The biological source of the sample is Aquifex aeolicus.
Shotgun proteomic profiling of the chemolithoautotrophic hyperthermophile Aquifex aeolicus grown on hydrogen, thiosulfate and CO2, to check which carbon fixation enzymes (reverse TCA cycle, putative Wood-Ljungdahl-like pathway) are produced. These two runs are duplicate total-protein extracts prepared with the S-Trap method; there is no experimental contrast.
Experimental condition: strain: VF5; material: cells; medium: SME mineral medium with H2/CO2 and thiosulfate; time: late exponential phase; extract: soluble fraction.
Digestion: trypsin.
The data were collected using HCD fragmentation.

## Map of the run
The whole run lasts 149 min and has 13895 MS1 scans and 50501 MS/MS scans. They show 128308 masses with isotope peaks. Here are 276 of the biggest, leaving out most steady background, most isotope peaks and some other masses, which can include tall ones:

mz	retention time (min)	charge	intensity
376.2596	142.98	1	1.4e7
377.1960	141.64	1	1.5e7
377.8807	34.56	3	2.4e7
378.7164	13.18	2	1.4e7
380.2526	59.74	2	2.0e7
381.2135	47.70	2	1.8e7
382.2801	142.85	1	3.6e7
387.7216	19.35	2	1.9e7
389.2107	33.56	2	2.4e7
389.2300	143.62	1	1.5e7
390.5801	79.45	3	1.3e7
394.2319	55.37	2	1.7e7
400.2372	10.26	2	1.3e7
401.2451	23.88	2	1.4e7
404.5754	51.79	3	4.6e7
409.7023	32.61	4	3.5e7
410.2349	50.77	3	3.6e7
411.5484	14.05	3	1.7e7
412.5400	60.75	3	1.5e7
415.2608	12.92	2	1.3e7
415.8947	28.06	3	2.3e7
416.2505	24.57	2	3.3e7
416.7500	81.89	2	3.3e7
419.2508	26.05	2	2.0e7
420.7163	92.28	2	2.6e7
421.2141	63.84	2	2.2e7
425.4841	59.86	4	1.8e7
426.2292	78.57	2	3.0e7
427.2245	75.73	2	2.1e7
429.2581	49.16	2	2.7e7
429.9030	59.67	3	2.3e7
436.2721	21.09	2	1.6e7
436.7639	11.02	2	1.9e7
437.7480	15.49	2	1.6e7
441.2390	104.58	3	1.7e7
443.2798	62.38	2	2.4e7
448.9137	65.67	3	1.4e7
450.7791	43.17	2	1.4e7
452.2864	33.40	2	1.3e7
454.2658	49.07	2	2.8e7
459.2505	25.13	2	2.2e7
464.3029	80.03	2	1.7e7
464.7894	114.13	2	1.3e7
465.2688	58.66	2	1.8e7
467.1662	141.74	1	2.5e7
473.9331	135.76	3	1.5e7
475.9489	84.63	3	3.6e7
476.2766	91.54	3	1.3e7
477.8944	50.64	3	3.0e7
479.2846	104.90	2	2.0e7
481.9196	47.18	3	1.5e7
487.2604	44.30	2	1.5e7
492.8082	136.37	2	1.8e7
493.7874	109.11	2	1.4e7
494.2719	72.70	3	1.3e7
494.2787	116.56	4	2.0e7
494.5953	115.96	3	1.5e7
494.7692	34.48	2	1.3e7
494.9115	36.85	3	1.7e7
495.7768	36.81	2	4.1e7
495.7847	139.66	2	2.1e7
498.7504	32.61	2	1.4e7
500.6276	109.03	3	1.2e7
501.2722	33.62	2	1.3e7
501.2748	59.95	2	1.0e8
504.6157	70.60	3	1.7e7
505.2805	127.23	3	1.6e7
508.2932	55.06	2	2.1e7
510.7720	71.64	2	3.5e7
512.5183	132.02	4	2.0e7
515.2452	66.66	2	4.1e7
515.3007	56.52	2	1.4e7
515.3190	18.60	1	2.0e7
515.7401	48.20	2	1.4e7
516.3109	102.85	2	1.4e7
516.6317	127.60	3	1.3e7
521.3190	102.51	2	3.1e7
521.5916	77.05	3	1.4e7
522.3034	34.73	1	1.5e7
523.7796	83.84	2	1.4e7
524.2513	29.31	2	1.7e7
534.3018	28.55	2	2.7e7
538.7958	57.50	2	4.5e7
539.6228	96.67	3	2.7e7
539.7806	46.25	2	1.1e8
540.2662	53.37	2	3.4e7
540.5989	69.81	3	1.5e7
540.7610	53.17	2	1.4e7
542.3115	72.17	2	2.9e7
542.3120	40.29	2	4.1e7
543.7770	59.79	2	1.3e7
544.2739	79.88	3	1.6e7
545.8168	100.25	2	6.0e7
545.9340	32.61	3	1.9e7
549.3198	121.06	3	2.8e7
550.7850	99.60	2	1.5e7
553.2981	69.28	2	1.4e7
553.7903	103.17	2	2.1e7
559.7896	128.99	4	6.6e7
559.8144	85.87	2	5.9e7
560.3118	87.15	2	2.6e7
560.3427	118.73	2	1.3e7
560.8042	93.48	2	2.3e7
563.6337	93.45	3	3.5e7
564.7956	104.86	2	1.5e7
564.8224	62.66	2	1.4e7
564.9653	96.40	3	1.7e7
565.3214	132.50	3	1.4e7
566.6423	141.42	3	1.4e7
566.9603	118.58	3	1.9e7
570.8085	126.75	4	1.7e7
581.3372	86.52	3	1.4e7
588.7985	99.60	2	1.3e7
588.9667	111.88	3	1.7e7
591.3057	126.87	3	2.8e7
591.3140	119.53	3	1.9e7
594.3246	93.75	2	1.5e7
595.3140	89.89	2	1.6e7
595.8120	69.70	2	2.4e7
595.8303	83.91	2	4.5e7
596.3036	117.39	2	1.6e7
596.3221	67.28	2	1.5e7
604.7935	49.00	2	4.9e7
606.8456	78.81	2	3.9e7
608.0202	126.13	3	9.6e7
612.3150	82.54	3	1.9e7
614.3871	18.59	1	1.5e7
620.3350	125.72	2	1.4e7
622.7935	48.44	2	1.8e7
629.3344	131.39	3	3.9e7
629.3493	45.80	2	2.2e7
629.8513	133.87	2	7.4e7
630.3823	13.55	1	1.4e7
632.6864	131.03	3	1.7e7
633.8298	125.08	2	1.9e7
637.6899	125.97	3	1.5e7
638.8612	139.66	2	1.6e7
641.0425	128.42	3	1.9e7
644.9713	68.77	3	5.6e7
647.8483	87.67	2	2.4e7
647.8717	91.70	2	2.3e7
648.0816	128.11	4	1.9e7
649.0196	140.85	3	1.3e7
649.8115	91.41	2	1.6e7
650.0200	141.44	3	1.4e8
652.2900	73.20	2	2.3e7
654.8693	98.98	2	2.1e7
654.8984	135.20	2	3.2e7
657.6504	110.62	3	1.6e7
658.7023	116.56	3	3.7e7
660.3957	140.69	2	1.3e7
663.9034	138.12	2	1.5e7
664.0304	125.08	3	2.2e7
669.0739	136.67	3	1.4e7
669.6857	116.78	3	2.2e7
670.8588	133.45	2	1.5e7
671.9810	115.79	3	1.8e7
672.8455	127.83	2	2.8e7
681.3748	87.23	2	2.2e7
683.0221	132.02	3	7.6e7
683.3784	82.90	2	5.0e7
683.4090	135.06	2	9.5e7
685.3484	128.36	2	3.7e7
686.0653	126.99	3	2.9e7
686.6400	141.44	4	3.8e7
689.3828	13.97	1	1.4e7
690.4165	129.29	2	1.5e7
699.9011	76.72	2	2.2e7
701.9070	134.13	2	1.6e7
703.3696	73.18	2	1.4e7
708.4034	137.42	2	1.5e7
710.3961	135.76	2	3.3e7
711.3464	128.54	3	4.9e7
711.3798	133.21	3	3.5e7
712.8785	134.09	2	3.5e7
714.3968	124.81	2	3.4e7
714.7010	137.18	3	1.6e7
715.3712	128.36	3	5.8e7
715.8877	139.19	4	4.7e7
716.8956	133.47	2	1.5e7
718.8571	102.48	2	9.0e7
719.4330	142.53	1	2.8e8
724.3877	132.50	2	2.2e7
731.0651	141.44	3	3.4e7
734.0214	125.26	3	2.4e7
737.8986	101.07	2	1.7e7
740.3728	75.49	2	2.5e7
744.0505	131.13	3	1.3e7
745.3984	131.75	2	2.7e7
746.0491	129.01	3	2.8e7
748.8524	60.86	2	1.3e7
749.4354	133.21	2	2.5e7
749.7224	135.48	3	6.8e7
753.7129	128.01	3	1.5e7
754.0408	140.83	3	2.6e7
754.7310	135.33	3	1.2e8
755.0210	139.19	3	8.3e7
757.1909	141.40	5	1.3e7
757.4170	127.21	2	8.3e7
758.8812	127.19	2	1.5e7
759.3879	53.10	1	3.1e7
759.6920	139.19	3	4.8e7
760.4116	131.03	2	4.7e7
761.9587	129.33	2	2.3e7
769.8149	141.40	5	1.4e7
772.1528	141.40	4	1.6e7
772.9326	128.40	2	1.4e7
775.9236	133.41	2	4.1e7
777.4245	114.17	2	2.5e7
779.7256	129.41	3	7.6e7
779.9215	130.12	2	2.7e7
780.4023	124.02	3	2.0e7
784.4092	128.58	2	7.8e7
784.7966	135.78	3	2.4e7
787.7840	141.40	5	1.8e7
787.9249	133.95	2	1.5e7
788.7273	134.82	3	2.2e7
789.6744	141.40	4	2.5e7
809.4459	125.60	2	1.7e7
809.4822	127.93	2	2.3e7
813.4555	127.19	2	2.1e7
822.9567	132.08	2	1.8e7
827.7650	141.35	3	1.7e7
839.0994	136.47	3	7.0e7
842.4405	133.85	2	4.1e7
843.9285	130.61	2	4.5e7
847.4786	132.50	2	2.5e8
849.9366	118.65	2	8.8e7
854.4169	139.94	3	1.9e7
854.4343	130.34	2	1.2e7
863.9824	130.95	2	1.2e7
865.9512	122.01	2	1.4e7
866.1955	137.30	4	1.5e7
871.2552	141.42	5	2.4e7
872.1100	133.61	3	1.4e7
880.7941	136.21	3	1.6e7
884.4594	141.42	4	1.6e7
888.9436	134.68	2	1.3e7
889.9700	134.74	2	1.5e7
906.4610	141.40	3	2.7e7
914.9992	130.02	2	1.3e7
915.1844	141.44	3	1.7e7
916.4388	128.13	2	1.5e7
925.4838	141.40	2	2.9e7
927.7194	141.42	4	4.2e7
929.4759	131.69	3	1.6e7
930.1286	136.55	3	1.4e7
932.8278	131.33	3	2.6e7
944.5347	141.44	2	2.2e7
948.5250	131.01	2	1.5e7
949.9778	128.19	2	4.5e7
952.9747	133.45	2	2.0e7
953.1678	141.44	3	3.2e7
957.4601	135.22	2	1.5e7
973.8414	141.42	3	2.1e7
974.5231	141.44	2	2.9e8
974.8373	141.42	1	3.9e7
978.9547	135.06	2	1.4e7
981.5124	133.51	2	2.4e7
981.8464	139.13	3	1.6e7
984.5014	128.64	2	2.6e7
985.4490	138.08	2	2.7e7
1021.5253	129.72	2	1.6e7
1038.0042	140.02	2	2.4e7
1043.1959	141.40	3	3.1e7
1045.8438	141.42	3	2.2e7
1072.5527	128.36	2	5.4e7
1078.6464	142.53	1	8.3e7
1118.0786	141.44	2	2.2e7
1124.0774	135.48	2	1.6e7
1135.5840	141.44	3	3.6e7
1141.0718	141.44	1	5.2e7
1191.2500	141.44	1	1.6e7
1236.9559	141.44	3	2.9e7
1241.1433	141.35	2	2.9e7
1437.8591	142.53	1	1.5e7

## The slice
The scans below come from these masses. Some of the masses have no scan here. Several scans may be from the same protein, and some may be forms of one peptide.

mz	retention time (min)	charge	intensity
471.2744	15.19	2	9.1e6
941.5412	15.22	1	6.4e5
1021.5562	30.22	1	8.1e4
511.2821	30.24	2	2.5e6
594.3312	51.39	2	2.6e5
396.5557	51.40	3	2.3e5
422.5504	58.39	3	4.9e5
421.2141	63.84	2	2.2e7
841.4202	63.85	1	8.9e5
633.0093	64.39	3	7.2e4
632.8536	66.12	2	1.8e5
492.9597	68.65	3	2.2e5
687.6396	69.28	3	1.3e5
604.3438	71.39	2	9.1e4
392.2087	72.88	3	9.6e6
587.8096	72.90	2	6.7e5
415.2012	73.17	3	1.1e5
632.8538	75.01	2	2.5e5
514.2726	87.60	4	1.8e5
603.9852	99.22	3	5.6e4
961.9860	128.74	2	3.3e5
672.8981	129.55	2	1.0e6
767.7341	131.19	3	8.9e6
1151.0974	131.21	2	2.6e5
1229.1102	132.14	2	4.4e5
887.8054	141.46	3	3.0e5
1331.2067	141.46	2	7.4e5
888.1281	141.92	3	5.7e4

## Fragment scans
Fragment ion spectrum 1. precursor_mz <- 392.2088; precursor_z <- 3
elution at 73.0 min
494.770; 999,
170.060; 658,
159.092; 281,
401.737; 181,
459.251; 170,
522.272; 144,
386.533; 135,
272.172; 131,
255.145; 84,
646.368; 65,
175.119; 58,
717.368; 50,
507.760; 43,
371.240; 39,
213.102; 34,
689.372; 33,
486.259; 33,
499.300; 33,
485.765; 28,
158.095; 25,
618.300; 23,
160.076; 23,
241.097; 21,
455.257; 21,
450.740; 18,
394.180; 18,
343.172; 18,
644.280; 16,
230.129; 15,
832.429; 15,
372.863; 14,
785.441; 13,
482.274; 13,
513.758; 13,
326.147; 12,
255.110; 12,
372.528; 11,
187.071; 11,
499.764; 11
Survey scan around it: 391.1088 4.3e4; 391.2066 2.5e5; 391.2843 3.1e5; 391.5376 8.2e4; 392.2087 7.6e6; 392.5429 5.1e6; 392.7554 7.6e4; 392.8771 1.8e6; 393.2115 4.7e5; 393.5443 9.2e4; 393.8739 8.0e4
Proposed sequence: WADRFQVPR - 99%
From: Elongation factor G (fusA, O66428)
Peak annotations: [(175.119, "y1"), (272.172, "y2"), (371.240, "y3"), (499.300, "y4"), (646.368, "y5"), (401.737, "y6++"), (459.251, "y7++"), (494.770, "y8++"), (158.095, "y1-NH3"), (255.145, "y2-NH3"), (482.274, "y4-NH3"), (785.441, "y6-NH3"), (450.740, "y7-NH3++"), (485.765, "y8-H2O++"), (486.259, "y8-NH3++"), (394.180, "b6-NH3++"), (230.129, "a2"), (386.533, "parent-NH3+++"), (187.071, "int(AD)"), (343.172, "int(ADR)"), (159.092, "imm W")]

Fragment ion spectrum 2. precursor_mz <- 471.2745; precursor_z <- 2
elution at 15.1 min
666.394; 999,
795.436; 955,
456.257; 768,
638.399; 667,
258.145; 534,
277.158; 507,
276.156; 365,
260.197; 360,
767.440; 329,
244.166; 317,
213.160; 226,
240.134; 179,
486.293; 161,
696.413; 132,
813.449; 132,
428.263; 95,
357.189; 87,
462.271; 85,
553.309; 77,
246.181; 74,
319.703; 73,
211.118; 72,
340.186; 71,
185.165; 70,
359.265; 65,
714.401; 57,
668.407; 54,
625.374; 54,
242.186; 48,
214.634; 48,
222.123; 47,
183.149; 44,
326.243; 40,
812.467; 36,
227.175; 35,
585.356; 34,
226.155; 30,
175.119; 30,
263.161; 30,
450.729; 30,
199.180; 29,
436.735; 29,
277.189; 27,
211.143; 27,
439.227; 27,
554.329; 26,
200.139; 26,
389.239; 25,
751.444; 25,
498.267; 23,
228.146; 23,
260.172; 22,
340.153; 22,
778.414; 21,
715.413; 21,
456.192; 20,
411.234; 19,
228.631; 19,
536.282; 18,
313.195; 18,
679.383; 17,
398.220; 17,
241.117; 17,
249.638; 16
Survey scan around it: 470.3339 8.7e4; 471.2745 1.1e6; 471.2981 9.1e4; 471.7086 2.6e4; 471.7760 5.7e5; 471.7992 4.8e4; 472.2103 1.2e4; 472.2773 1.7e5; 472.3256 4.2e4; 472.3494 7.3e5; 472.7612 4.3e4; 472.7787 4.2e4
Proposed sequence: AREVPIEK - 99%
From: Elongation factor G (fusA, O66428)
Peak annotations: [(276.156, "y2"), (389.239, "y3"), (486.293, "y4"), (585.356, "y5"), (714.401, "y6"), (228.146, "b2"), (357.189, "b3"), (456.257, "b4"), (228.631, "b4++"), (553.309, "b5"), (277.158, "b5++"), (666.394, "b6"), (795.436, "b7"), (398.220, "b7++"), (258.145, "y2-H2O"), (211.118, "b2-NH3"), (439.227, "b4-NH3"), (536.282, "b5-NH3"), (778.414, "b7-NH3"), (428.263, "a4"), (638.399, "a6"), (767.440, "a7"), (462.271, "parent-H2O++"), (183.149, "int(PI-CO)"), (211.143, "int(PI)"), (340.186, "int(PIE)")]

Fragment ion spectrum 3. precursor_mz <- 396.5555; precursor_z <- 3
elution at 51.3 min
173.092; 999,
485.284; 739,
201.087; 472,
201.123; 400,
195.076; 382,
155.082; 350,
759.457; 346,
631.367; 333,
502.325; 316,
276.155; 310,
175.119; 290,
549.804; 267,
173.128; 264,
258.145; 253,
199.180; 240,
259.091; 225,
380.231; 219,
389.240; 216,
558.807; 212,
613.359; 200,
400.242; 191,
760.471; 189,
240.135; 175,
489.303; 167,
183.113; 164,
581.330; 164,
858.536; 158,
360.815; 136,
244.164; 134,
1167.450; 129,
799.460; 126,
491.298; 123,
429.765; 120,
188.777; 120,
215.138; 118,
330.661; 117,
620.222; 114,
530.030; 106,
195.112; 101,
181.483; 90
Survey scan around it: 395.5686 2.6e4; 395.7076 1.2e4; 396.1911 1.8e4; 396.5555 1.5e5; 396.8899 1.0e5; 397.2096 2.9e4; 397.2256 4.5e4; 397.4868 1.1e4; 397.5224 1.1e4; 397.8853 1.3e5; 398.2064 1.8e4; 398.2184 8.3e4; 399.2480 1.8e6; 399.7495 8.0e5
Proposed sequence: AEEVKEILEK - 99%
From: DNA polymerase I (polA, O67779)
Peak annotations: [(276.155, "y2"), (389.240, "y3"), (502.325, "y4"), (631.367, "y5"), (759.457, "y6"), (380.231, "y6++"), (858.536, "y7"), (429.765, "y7++"), (558.807, "y9++"), (201.087, "b2"), (258.145, "y2-H2O"), (613.359, "y5-H2O"), (485.284, "y8-H2O++"), (549.804, "y9-H2O++"), (173.092, "a2"), (259.091, "int(EE)")]

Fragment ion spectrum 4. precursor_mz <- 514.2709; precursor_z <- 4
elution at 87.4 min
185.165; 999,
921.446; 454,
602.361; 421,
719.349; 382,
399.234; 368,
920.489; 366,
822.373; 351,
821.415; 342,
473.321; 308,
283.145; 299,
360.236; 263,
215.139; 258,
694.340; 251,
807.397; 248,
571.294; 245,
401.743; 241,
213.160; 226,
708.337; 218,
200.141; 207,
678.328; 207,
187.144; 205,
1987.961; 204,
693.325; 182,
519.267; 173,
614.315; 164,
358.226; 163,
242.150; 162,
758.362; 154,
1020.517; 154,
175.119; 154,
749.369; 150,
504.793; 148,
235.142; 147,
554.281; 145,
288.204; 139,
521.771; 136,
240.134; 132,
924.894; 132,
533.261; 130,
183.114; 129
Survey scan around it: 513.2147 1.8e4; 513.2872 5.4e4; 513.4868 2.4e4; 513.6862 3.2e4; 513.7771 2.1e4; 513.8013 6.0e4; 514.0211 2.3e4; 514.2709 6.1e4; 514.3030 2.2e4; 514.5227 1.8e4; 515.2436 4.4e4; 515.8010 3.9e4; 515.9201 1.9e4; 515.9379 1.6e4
Proposed sequence: LVNLVHDEIVVEC(cam)EKEK selected as M+1 - 90%
From: DNA polymerase I (polA, O67779)
Peak annotations: [(693.325, "y5"), (822.373, "y6"), (921.446, "y7"), (1020.517, "y8"), (807.397, "y13++"), (614.315, "y15+++"), (213.160, "b2"), (920.489, "b8"), (185.165, "a2")]

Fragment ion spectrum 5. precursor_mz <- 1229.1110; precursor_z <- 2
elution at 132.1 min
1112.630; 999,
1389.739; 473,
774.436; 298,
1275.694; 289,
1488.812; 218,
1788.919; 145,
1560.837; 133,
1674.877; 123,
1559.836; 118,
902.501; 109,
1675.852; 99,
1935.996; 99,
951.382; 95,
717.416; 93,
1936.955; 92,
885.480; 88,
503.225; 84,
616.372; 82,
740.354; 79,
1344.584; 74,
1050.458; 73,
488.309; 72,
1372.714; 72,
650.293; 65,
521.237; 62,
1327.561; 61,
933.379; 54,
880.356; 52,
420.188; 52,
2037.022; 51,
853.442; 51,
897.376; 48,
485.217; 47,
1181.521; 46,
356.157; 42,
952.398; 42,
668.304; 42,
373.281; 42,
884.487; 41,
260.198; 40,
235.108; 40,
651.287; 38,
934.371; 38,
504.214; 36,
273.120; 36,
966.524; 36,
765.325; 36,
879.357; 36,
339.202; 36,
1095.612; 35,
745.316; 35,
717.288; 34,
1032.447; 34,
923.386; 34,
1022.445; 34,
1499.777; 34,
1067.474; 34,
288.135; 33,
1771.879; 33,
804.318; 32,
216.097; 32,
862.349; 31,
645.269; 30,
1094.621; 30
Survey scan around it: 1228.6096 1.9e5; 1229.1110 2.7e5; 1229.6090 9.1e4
Proposed sequence: FSANTFNDAVNYPIQGTGADLLK selected as M+1 - 99%
From: DNA polymerase I (polA, O67779)
Peak annotations: [(260.198, "y2"), (373.281, "y3"), (488.309, "y4"), (616.372, "y6"), (717.416, "y7"), (774.436, "y8"), (902.501, "y9"), (1112.630, "y11"), (1275.694, "y12"), (1389.739, "y13"), (1488.812, "y14"), (1559.836, "y15"), (1674.877, "y16"), (1788.919, "y17"), (1935.996, "y18"), (2037.022, "y19"), (235.108, "b2"), (420.188, "b4"), (521.237, "b5"), (668.304, "b6"), (897.376, "b8"), (1067.474, "b10"), (1181.521, "b11"), (1344.584, "b12"), (884.487, "y9-H2O"), (1094.621, "y11-H2O"), (1095.612, "y11-NH3"), (1372.714, "y13-NH3"), (1771.879, "y17-NH3"), (288.135, "b3-H2O"), (503.225, "b5-H2O"), (504.214, "b5-NH3"), (650.293, "b6-H2O"), (765.325, "b7-NH3"), (879.357, "b8-H2O"), (880.356, "b8-NH3"), (951.382, "b9-NH3"), (1050.458, "b10-NH3"), (1327.561, "b12-NH3"), (216.097, "int(NT)"), (273.120, "int(SAN)"), (339.202, "int(PIQ)"), (1560.837, "y15 iso1")]

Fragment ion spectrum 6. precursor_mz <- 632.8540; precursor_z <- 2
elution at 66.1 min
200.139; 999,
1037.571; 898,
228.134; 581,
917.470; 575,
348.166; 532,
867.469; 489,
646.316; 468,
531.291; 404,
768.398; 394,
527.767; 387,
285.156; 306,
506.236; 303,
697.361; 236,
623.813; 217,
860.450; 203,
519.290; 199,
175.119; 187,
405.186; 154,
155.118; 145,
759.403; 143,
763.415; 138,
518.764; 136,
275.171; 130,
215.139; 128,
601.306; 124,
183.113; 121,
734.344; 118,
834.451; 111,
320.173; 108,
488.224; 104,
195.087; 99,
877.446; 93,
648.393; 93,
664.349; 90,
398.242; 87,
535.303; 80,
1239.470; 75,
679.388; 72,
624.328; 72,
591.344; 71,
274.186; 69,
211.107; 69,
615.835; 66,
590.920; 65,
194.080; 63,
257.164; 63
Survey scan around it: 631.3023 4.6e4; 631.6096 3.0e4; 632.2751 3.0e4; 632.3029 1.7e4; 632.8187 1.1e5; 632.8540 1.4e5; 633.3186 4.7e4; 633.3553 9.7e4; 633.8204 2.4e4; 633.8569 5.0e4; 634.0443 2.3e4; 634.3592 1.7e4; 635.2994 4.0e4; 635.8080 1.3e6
Proposed sequence: NIGIVAHID(cam)AGK - 35%; else NIGIVAH(cam)IDAGK - 30%; else NLGIVAH(cam)IDAGK - 5%
From: Elongation factor G (fusA, O66428), if the peptide is right
Peak annotations for the leading candidate: [(275.171, "y3"), (697.361, "y6"), (768.398, "y7"), (867.469, "y8"), (1037.571, "y10"), (519.290, "y10++"), (228.134, "b2"), (285.156, "b3"), (398.242, "b4"), (531.291, "b10++"), (211.107, "b2-NH3"), (200.139, "a2"), (257.164, "a3")]

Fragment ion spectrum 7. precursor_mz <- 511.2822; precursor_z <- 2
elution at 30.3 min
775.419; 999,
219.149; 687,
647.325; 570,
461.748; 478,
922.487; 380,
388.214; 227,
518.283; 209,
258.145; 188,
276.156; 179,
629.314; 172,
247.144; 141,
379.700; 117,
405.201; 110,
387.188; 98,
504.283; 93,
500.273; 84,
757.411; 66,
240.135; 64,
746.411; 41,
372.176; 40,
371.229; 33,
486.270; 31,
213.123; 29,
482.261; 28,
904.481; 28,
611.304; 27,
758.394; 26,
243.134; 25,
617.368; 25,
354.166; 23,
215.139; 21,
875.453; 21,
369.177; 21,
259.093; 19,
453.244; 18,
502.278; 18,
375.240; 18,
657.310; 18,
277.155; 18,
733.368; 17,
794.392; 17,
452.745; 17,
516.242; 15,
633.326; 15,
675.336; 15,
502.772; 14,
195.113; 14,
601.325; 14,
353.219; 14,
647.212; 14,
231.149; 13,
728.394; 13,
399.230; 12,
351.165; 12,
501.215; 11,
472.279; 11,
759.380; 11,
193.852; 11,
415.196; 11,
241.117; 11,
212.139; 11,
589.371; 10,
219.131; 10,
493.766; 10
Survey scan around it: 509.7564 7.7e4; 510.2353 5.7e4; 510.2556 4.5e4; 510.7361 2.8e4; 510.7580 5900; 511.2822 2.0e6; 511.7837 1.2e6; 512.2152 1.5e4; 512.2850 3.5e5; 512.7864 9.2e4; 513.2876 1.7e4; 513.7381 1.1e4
Proposed sequence: VFKEIEEK - 99%
From: Elongation factor G (fusA, O66428)
Peak annotations: [(276.156, "y2"), (405.201, "y3"), (518.283, "y4"), (647.325, "y5"), (775.419, "y6"), (388.214, "y6++"), (922.487, "y7"), (461.748, "y7++"), (247.144, "b2"), (375.240, "b3"), (504.283, "b4"), (617.368, "b5"), (746.411, "b6"), (875.453, "b7"), (258.145, "y2-H2O"), (387.188, "y3-H2O"), (500.273, "y4-H2O"), (629.314, "y5-H2O"), (757.411, "y6-H2O"), (758.394, "y6-NH3"), (379.700, "y6-NH3++"), (904.481, "y7-H2O"), (452.745, "y7-H2O++"), (486.270, "b4-H2O"), (728.394, "b6-H2O"), (219.149, "a2"), (589.371, "a5"), (502.278, "parent-H2O++"), (502.772, "parent-NH3++"), (215.139, "int(EI-CO)"), (243.134, "int(EI)"), (259.093, "int(EE)"), (353.219, "int(KEI-H2O)"), (354.166, "int(EIE-H2O)"), (371.229, "int(KEI)"), (372.176, "int(EIE)"), (453.244, "y7-H2O++ iso1")]

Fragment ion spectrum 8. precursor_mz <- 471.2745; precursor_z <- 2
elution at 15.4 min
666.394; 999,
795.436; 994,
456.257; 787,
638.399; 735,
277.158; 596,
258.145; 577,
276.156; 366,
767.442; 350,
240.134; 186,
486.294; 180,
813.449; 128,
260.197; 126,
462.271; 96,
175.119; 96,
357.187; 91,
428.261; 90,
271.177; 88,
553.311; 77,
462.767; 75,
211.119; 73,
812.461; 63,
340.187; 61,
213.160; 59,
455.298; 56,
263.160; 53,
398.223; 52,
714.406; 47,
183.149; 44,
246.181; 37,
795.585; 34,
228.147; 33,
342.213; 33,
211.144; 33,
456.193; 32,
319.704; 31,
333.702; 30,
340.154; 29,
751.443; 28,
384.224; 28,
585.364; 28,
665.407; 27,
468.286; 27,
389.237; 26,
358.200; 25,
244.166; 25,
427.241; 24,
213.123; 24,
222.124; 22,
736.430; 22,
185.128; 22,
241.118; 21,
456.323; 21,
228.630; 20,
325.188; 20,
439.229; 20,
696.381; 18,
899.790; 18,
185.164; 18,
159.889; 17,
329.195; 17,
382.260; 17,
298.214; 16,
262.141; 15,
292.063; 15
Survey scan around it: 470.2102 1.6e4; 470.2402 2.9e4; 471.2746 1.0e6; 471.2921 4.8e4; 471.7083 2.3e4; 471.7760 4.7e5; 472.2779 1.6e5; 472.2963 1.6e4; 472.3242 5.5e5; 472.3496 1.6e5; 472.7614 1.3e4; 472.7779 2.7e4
Same precursor as scan 2 and at about the same time. Shared peaks include that scan's b6, b7, b7++, y2, y3, y4, y5 and y6.
Proposed sequence: AREVPIEK - 99%
From: Elongation factor G (fusA, O66428)
Peak annotations: [(276.156, "y2"), (389.237, "y3"), (486.294, "y4"), (585.364, "y5"), (714.406, "y6"), (228.147, "b2"), (357.187, "b3"), (456.257, "b4"), (228.630, "b4++"), (553.311, "b5"), (277.158, "b5++"), (666.394, "b6"), (333.702, "b6++"), (795.436, "b7"), (398.223, "b7++"), (258.145, "y2-H2O"), (468.286, "y4-H2O"), (427.241, "y7-NH3++"), (211.119, "b2-NH3"), (439.229, "b4-NH3"), (325.188, "b6-NH3++"), (329.195, "a3"), (428.261, "a4"), (638.399, "a6"), (767.442, "a7"), (462.271, "parent-H2O++"), (462.767, "parent-NH3++"), (183.149, "int(PI-CO)"), (211.144, "int(PI)"), (340.187, "int(PIE)")]

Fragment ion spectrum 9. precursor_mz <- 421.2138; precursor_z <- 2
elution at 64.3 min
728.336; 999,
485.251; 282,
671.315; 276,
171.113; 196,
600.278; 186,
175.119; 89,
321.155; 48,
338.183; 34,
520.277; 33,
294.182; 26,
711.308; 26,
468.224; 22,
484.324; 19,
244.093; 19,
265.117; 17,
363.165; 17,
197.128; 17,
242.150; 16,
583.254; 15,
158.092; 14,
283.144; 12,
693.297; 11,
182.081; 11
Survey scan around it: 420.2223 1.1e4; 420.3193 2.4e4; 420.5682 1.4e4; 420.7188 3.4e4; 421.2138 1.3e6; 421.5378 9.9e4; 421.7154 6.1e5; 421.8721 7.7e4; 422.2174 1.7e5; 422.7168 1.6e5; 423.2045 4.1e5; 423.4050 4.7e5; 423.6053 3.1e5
Proposed sequence: LGADFYR - 99%
From: Elongation factor G (fusA, O66428)
Peak annotations: [(175.119, "y1"), (338.183, "y2"), (485.251, "y3"), (600.278, "y4"), (671.315, "y5"), (728.336, "y6"), (171.113, "b2"), (242.150, "b3"), (158.092, "y1-NH3"), (321.155, "y2-NH3"), (468.224, "y3-NH3"), (583.254, "y4-NH3"), (711.308, "y6-NH3"), (244.093, "int(GAD)")]

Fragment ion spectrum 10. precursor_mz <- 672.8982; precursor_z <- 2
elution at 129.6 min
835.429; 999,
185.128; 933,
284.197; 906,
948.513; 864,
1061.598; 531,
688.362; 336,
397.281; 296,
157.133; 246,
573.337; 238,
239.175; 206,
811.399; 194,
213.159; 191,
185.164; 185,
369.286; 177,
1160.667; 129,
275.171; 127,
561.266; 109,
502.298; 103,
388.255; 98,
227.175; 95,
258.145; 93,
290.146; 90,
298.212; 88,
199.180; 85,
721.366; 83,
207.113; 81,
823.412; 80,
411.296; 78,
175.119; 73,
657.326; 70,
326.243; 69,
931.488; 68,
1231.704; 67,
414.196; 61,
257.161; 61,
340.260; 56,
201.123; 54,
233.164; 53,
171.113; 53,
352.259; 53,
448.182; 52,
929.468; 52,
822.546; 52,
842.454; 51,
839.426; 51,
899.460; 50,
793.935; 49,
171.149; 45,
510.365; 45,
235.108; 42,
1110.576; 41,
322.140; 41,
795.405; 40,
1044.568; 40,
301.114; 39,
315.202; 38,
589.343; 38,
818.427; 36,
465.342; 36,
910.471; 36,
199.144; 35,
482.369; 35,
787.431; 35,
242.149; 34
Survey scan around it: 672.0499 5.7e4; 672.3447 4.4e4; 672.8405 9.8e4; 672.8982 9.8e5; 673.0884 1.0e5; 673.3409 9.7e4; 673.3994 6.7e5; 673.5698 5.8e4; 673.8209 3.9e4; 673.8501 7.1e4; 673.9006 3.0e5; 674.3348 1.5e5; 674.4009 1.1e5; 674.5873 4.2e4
Proposed sequence: LAVLLFDANLQK - 99%
From: DNA polymerase I (polA, O67779)
Peak annotations: [(275.171, "y2"), (388.255, "y3"), (502.298, "y4"), (573.337, "y5"), (688.362, "y6"), (835.429, "y7"), (948.513, "y8"), (1061.598, "y9"), (1160.667, "y10"), (1231.704, "y11"), (185.128, "b2"), (284.197, "b3"), (397.281, "b4"), (510.365, "b5"), (257.161, "y2-H2O"), (258.145, "y2-NH3"), (931.488, "y8-NH3"), (1044.568, "y9-NH3"), (157.133, "a2"), (369.286, "a4"), (482.369, "a5"), (171.113, "int(AV)"), (185.164, "int(VL-CO)"), (199.180, "int(LL-CO)"), (213.159, "int(VL)"), (227.175, "int(LL)"), (242.149, "int(LQ)"), (301.114, "int(DAN)"), (326.243, "int(VLL)"), (414.196, "int(DANL)"), (448.182, "int(FDAN)")]

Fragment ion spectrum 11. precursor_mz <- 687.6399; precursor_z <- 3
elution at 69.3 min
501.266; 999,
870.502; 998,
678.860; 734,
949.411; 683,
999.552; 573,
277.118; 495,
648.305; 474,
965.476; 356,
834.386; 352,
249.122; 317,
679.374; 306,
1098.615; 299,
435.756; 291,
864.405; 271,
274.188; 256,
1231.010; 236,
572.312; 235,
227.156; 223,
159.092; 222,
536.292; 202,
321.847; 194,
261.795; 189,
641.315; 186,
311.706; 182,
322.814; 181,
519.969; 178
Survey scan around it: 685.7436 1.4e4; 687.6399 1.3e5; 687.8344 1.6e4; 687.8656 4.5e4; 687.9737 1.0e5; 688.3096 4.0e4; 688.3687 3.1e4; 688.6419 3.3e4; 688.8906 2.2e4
Proposed sequence: IGEVHEGAATM(ox)DWM(ox)PQEK - 90%
From: Elongation factor G (fusA, O66428)
Peak annotations: [(501.266, "y4"), (648.305, "y5"), (834.386, "y6"), (949.411, "y7"), (536.292, "b5"), (965.476, "b10"), (159.092, "imm W")]

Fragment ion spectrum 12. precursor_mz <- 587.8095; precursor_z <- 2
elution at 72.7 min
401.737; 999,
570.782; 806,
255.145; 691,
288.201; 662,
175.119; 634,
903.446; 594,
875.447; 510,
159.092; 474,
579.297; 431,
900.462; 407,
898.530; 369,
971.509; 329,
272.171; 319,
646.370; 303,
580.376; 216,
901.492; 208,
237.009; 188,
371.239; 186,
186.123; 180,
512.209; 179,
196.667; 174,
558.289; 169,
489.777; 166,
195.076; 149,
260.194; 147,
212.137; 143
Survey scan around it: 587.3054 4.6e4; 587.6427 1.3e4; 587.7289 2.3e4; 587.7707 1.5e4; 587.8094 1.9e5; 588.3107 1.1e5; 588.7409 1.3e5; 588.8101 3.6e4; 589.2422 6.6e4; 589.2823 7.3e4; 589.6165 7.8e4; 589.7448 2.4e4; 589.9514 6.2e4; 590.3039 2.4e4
Same neutral mass as scan 1, at another charge and at about the same time. The peaks in common include that scan's y1, y2, y3, y5 and y6++.
Proposed sequence: WADRFQVPR - 99%
From: Elongation factor G (fusA, O66428)
Peak annotations: [(175.119, "y1"), (272.171, "y2"), (371.239, "y3"), (646.370, "y5"), (401.737, "y6++"), (903.446, "b7"), (255.145, "y2-NH3"), (900.462, "y7-NH3"), (971.509, "y8-NH3"), (875.447, "a7"), (579.297, "parent-NH3++"), (159.092, "imm W")]

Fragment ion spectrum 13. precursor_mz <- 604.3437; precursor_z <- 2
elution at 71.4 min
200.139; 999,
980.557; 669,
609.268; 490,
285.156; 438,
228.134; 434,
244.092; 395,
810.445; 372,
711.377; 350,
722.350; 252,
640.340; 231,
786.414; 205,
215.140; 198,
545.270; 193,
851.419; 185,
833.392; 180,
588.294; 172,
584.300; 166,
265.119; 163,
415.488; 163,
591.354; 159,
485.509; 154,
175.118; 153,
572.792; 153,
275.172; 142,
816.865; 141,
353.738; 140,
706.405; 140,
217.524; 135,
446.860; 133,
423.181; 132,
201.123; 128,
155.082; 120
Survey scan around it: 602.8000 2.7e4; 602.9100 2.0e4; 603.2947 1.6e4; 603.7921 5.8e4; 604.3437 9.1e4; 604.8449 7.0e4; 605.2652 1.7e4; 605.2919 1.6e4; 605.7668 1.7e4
Proposed sequence: NIGIVAHIDAGK - 75%; else NLGIVAHIDAGK - 25%
Mass alone cannot separate the I and L versions.
From: Elongation factor G (fusA, O66428)
Peak annotations for the leading candidate: [(275.172, "y3"), (640.340, "y6"), (711.377, "y7"), (810.445, "y8"), (980.557, "y10"), (228.134, "b2"), (285.156, "b3"), (200.139, "a2"), (244.092, "int(DAG)")]

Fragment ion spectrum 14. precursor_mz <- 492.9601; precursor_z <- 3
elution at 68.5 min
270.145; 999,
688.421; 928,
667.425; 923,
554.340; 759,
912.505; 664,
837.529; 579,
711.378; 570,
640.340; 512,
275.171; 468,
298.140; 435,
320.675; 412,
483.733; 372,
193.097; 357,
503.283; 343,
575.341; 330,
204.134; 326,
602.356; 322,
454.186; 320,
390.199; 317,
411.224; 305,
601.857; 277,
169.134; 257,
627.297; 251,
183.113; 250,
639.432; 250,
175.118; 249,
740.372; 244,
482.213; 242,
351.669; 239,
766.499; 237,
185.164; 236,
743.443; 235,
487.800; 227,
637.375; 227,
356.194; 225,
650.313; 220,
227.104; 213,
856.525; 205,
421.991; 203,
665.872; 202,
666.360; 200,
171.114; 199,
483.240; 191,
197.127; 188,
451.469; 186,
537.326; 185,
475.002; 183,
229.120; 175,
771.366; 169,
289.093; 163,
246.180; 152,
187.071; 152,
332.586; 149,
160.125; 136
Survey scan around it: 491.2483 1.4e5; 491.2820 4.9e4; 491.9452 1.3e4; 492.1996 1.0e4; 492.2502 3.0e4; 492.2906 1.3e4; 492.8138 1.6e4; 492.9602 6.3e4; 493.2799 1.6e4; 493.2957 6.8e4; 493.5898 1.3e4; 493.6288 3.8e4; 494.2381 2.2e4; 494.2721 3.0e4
Proposed sequence: LRNIGIVAHIDAGK - 75%; else LRNLGIVAHIDAGK - 25%
Mass alone cannot separate the I and L versions.
From: Elongation factor G (fusA, O66428)
Peak annotations for the leading candidate: [(204.134, "y2"), (275.171, "y3"), (390.199, "y4"), (503.283, "y5"), (640.340, "y6"), (320.675, "y6++"), (711.378, "y7"), (356.194, "y7++"), (554.340, "b5"), (667.425, "b6"), (766.499, "b7"), (837.529, "b8"), (487.800, "b9++"), (601.857, "b11++"), (637.375, "b12++"), (639.432, "a6"), (602.356, "b11++ iso1")]

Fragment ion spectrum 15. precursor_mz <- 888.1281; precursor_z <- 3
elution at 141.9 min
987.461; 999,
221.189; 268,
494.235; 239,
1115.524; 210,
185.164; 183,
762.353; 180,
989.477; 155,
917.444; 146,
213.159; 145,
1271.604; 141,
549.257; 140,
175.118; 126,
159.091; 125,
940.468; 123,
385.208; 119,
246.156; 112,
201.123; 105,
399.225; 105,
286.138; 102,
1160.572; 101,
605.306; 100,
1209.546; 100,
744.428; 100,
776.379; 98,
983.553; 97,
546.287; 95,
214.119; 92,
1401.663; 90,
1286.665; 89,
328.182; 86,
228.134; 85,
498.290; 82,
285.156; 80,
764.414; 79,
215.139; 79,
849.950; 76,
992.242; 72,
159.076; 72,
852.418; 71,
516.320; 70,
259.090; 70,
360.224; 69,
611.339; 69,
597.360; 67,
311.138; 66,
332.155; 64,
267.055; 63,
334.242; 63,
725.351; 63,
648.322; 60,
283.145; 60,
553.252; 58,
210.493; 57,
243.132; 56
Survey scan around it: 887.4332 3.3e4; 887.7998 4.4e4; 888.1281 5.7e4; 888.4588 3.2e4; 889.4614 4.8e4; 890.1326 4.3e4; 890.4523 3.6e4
Proposed sequence: VLDGIVFIFSAVEGVQPQSEANWR selected as M+1 - 99%
From: Elongation factor G (fusA, O66428)
Peak annotations: [(175.118, "y1"), (762.353, "y6"), (987.461, "y8"), (494.235, "y8++"), (1115.524, "y9"), (1271.604, "y11"), (213.159, "b2"), (328.182, "b3"), (385.208, "b4"), (498.290, "b5"), (597.360, "b6"), (744.428, "b7"), (549.257, "y9-H2O++"), (185.164, "a2"), (159.076, "int(SA)"), (228.134, "int(VQ)"), (285.156, "int(GVQ)"), (286.138, "int(LDG)"), (399.225, "int(LDGI)"), (159.091, "imm W")]

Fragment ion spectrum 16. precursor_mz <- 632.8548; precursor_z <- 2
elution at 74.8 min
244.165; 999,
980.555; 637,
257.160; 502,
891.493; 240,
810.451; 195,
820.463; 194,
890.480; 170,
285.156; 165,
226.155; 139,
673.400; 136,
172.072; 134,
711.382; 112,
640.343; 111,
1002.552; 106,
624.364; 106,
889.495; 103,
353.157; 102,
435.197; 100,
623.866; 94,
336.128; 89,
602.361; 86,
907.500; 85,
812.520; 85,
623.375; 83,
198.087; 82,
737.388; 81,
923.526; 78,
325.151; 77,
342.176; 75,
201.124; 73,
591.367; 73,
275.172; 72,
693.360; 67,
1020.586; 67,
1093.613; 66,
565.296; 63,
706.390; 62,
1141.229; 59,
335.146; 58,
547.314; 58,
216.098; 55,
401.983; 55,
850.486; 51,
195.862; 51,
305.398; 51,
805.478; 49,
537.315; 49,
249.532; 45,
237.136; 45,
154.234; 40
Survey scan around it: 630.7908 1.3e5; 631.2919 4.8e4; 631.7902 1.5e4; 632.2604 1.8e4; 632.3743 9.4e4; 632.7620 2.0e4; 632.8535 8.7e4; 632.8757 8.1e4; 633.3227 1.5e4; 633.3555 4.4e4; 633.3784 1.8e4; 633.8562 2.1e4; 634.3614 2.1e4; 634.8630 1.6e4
Proposed sequence: (cam)-NIGIVAHIDAGK - 65%; else (cam)-NLGIVAHIDAGK - 15%
Mass alone cannot separate the I and L versions.
From: Elongation factor G (fusA, O66428), if the peptide is right
Peak annotations for the leading candidate: [(275.172, "y3"), (640.343, "y6"), (711.382, "y7"), (810.451, "y8"), (923.526, "y9"), (980.555, "y10"), (547.314, "y11++"), (172.072, "b1"), (285.156, "b2"), (342.176, "b3"), (693.360, "y7-H2O"), (325.151, "b3-NH3"), (257.160, "a2")]

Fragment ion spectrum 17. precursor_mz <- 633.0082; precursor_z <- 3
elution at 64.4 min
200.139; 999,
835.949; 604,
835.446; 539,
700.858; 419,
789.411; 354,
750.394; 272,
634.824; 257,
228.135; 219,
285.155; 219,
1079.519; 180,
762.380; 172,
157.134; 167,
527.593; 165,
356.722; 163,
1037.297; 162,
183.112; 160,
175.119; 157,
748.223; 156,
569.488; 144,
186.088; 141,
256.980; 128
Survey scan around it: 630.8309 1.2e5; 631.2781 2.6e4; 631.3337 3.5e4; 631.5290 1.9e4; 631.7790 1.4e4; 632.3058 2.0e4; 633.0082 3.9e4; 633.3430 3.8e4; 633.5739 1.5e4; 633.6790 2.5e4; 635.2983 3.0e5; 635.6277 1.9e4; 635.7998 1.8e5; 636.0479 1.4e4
Proposed sequence: NIGIVAHIDAGKTTTTER - 65%; else NLGIVAHIDAGKTTTTER - 25%
Mass alone cannot separate the I and L versions.
From: Elongation factor G (fusA, O66428)
Peak annotations for the leading candidate: [(175.119, "y1"), (1079.519, "y10"), (700.858, "y13++"), (750.394, "y14++"), (835.446, "y16++"), (228.135, "b2"), (285.155, "b3"), (200.139, "a2"), (835.949, "y16++ iso1")]

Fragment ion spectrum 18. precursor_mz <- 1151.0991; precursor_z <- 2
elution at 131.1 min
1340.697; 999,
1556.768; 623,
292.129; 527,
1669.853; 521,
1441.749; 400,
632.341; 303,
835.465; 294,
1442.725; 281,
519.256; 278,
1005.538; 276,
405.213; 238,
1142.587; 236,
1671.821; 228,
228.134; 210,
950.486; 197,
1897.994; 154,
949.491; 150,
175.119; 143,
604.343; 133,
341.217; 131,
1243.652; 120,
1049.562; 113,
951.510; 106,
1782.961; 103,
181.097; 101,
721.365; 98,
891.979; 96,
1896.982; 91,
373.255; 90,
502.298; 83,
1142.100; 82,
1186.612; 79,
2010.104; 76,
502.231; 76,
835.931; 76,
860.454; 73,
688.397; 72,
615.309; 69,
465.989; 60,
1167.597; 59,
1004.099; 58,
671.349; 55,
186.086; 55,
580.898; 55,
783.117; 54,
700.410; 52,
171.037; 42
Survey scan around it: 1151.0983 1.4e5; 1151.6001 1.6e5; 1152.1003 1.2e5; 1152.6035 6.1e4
Proposed sequence: YQINIIDTPGHVDFSVEVVR - 99%
From: Elongation factor G (fusA, O66428)
Peak annotations: [(175.119, "y1"), (373.255, "y3"), (502.298, "y4"), (688.397, "y6"), (835.465, "y7"), (950.486, "y8"), (1049.562, "y9"), (1186.612, "y10"), (1243.652, "y11"), (1340.697, "y12"), (1441.749, "y13"), (721.365, "y13++"), (1556.768, "y14"), (1669.853, "y15"), (1782.961, "y16"), (891.979, "y16++"), (1896.982, "y17"), (1005.538, "y18++"), (292.129, "b2"), (405.213, "b3"), (519.256, "b4"), (632.341, "b5"), (860.454, "b7"), (502.231, "b4-NH3"), (615.309, "b5-NH3"), (604.343, "a5"), (1142.100, "parent-H2O++"), (1142.587, "parent-NH3++"), (228.134, "int(IN)"), (341.217, "int(INI)"), (1897.994, "y17 iso1")]

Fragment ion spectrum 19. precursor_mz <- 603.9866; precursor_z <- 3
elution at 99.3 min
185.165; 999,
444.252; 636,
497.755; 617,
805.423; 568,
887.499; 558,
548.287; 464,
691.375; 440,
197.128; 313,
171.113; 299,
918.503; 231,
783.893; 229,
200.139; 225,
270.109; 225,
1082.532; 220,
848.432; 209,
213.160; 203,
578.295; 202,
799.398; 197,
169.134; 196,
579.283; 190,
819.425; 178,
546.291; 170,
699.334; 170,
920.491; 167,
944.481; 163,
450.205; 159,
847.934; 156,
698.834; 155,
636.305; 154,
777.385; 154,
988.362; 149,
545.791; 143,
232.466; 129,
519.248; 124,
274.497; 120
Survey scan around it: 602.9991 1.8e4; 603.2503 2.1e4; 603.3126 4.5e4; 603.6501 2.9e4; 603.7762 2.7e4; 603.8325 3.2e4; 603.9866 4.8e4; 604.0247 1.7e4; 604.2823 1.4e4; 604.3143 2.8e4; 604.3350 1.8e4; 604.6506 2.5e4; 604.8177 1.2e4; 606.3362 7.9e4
Proposed sequence: LVNLVHDEIVVEC(pam)EK - 35%
From: DNA polymerase I (polA, O67779), if the peptide is right
Peak annotations: [(450.205, "y3"), (777.385, "y6"), (636.305, "y10++"), (799.398, "y13++"), (213.160, "b2"), (920.491, "b8"), (185.165, "a2")]

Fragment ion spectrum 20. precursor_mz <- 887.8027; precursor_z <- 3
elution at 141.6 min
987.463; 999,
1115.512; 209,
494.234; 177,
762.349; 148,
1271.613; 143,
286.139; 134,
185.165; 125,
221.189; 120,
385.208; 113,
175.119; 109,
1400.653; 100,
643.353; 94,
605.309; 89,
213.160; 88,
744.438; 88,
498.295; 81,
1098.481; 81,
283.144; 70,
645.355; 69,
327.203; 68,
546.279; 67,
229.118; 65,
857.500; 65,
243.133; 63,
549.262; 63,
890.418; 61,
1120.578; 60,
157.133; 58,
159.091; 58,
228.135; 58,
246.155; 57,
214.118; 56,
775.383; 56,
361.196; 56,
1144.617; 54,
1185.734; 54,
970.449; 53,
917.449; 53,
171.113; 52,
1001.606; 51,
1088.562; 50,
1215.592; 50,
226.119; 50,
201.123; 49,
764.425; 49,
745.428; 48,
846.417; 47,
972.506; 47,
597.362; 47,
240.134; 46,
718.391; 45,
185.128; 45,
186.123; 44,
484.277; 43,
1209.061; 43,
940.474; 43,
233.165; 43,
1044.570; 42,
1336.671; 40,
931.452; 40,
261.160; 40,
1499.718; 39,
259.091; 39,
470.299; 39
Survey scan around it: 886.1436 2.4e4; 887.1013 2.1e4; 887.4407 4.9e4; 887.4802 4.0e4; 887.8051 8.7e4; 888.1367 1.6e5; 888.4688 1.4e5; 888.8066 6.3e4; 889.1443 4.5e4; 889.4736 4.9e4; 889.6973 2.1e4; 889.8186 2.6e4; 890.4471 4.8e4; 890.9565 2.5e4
Proposed sequence: VLDGIVFIFSAVEGVQPQSEANWR - 90%
From: Elongation factor G (fusA, O66428)
Peak annotations: [(175.119, "y1"), (361.196, "y2"), (546.279, "y4"), (762.349, "y6"), (890.418, "y7"), (987.463, "y8"), (494.234, "y8++"), (1115.512, "y9"), (1271.613, "y11"), (1400.653, "y12"), (1499.718, "y13"), (213.160, "b2"), (385.208, "b4"), (498.295, "b5"), (597.362, "b6"), (744.438, "b7"), (857.500, "b8"), (970.449, "y8-NH3"), (1098.481, "y9-NH3"), (549.262, "y9-H2O++"), (185.165, "a2"), (470.299, "a5"), (171.113, "int(GI)"), (201.123, "int(LD-CO)"), (226.119, "int(QP)"), (228.135, "int(VQ)"), (229.118, "int(LD)"), (233.165, "int(FI-CO)"), (261.160, "int(FI)"), (286.139, "int(LDG)"), (159.091, "imm W")]

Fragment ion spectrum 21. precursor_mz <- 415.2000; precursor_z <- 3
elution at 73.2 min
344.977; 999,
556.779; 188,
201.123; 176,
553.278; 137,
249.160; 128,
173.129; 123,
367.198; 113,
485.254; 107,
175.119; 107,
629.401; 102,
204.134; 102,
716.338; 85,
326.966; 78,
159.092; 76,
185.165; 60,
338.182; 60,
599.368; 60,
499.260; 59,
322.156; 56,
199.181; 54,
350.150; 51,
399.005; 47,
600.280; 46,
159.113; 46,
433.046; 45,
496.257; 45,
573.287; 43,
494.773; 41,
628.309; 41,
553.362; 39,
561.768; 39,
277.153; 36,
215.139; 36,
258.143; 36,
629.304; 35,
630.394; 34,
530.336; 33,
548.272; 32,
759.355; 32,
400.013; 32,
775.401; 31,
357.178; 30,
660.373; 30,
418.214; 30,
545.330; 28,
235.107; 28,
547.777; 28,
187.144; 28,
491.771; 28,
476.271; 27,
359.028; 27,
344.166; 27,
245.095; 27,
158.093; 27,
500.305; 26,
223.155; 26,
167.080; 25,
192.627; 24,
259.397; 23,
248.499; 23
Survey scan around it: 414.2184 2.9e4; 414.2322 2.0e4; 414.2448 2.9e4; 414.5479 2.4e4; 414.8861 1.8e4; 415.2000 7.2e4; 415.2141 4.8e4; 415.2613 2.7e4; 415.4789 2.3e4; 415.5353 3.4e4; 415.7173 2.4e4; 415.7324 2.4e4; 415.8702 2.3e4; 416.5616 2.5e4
Against scan 9, the neutral mass is about 402.17 Da heavier. Recurring here: that scan's y1, y2, y3 and y4. Moved by the same mass: that scan's b2 to 573.287 (b5 here).
Proposed sequence: MDRLGADFYR - 99%
From: Elongation factor G (fusA, O66428)
Peak annotations: [(175.119, "y1"), (338.182, "y2"), (485.254, "y3"), (600.280, "y4"), (499.260, "y8++"), (556.779, "y9++"), (573.287, "b5"), (759.355, "b7"), (158.093, "y1-NH3"), (547.777, "y9-H2O++"), (548.272, "y9-NH3++")]

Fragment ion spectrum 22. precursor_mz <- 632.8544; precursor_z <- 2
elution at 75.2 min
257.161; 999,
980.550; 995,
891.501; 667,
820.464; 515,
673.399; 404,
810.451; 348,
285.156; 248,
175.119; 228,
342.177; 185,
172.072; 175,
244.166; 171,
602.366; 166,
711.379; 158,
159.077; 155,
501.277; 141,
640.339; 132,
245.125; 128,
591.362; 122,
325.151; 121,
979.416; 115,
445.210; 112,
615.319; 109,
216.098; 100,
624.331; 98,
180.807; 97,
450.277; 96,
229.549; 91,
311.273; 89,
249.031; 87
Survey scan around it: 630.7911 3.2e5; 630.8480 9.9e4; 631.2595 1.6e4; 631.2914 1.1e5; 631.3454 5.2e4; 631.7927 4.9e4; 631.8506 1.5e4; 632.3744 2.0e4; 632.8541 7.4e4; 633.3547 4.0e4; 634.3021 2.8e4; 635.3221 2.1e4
Proposed sequence: (cam)-NIGIVAHIDAGK - 60%; else (cam)-NLGIVAHIDAGK - 10%
Mass alone cannot separate the I and L versions.
From: Elongation factor G (fusA, O66428), if the peptide is right
Peak annotations for the leading candidate: [(640.339, "y6"), (711.379, "y7"), (810.451, "y8"), (980.550, "y10"), (172.072, "b1"), (285.156, "b2"), (342.177, "b3"), (325.151, "b3-NH3"), (257.161, "a2"), (624.331, "parent-NH3++")]

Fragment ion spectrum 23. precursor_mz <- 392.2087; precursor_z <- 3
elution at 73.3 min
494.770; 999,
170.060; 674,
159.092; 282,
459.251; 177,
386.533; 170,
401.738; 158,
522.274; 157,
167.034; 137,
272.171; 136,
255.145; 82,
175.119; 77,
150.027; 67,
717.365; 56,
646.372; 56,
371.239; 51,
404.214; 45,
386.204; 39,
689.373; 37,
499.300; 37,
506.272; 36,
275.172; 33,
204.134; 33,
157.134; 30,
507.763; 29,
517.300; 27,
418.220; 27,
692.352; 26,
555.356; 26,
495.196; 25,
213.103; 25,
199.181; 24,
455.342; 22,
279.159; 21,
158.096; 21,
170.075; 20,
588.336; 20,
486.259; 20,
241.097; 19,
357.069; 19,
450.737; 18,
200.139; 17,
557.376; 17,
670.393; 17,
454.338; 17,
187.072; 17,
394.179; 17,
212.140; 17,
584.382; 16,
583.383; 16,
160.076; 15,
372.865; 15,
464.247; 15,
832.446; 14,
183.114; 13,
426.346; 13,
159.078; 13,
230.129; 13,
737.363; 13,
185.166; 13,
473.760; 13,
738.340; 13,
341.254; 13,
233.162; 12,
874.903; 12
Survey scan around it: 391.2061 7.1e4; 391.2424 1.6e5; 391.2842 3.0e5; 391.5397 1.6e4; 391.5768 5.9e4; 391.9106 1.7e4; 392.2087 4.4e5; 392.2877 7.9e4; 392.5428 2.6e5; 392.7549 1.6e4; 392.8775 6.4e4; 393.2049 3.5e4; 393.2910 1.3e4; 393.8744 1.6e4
Same neutral mass as scan 12, in a different charge state. Recurring here: that scan's y1, y2, y3, y5 and y6++.
Proposed sequence: WADRFQVPR - 99%
From: Elongation factor G (fusA, O66428)
Peak annotations: [(175.119, "y1"), (272.171, "y2"), (371.239, "y3"), (499.300, "y4"), (646.372, "y5"), (401.738, "y6++"), (459.251, "y7++"), (494.770, "y8++"), (255.145, "y2-NH3"), (450.737, "y7-NH3++"), (486.259, "y8-NH3++"), (394.179, "b6-NH3++"), (230.129, "a2"), (386.204, "parent-H2O+++"), (386.533, "parent-NH3+++"), (159.078, "int(AD-CO)"), (187.072, "int(AD)"), (159.092, "imm W")]

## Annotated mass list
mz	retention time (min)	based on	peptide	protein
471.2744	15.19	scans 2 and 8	AREVPIEK	fusA
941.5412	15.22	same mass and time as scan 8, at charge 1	AREVPIEK	fusA
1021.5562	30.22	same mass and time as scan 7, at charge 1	VFKEIEEK	fusA
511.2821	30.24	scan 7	VFKEIEEK	fusA
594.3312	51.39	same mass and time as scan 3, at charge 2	AEEVKEILEK	polA
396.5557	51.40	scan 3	AEEVKEILEK	polA
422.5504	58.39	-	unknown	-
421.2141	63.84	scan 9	LGADFYR	fusA
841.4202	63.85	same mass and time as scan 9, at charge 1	LGADFYR	fusA
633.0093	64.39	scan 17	NIGIVAHIDAGKTTTTER (I or L uncertain)	fusA
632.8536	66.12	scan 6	NIGIVAHID(cam)AGK (only a guess)	fusA, if the peptide is right
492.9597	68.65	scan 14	LRNIGIVAHIDAGK (I or L uncertain)	fusA
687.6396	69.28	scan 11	IGEVHEGAATM(ox)DWM(ox)PQEK	fusA
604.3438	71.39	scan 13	NIGIVAHIDAGK (I or L uncertain)	fusA
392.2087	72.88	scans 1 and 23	WADRFQVPR	fusA
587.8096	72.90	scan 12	WADRFQVPR	fusA
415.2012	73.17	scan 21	MDRLGADFYR	fusA
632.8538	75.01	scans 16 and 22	(cam)-NIGIVAHIDAGK (uncertain)	fusA, if the peptide is right
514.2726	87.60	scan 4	LVNLVHDEIVVEC(cam)EKEK selected as M+1	polA
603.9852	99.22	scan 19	LVNLVHDEIVVEC(pam)EK (only a guess)	polA, if the peptide is right
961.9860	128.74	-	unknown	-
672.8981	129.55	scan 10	LAVLLFDANLQK	polA
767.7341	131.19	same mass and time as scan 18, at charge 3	YQINIIDTPGHVDFSVEVVR	fusA
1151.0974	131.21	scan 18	YQINIIDTPGHVDFSVEVVR	fusA
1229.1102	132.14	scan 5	FSANTFNDAVNYPIQGTGADLLK selected as M+1	polA
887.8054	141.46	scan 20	VLDGIVFIFSAVEGVQPQSEANWR	fusA
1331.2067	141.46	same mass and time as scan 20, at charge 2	VLDGIVFIFSAVEGVQPQSEANWR	fusA
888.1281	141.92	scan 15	VLDGIVFIFSAVEGVQPQSEANWR selected as M+1	fusA

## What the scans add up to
- Scans 1, 2, 7, 8, 9, 11, 12, 13, 14, 15, 17, 18, 20, 21 and 23: 11 peptides of Elongation factor G (fusA, O66428). These scans cover residues 2-29, 40-57, 79-98, 102-134 and 141-158 of its 699 residues. Scans 6, 16 and 22 may belong here too.
- Scans 3, 4, 5 and 10: 4 peptides of DNA polymerase I (polA, O67779). These scans cover residues 479-513 and 520-546 of its 574 residues. Scan 19 may belong here too.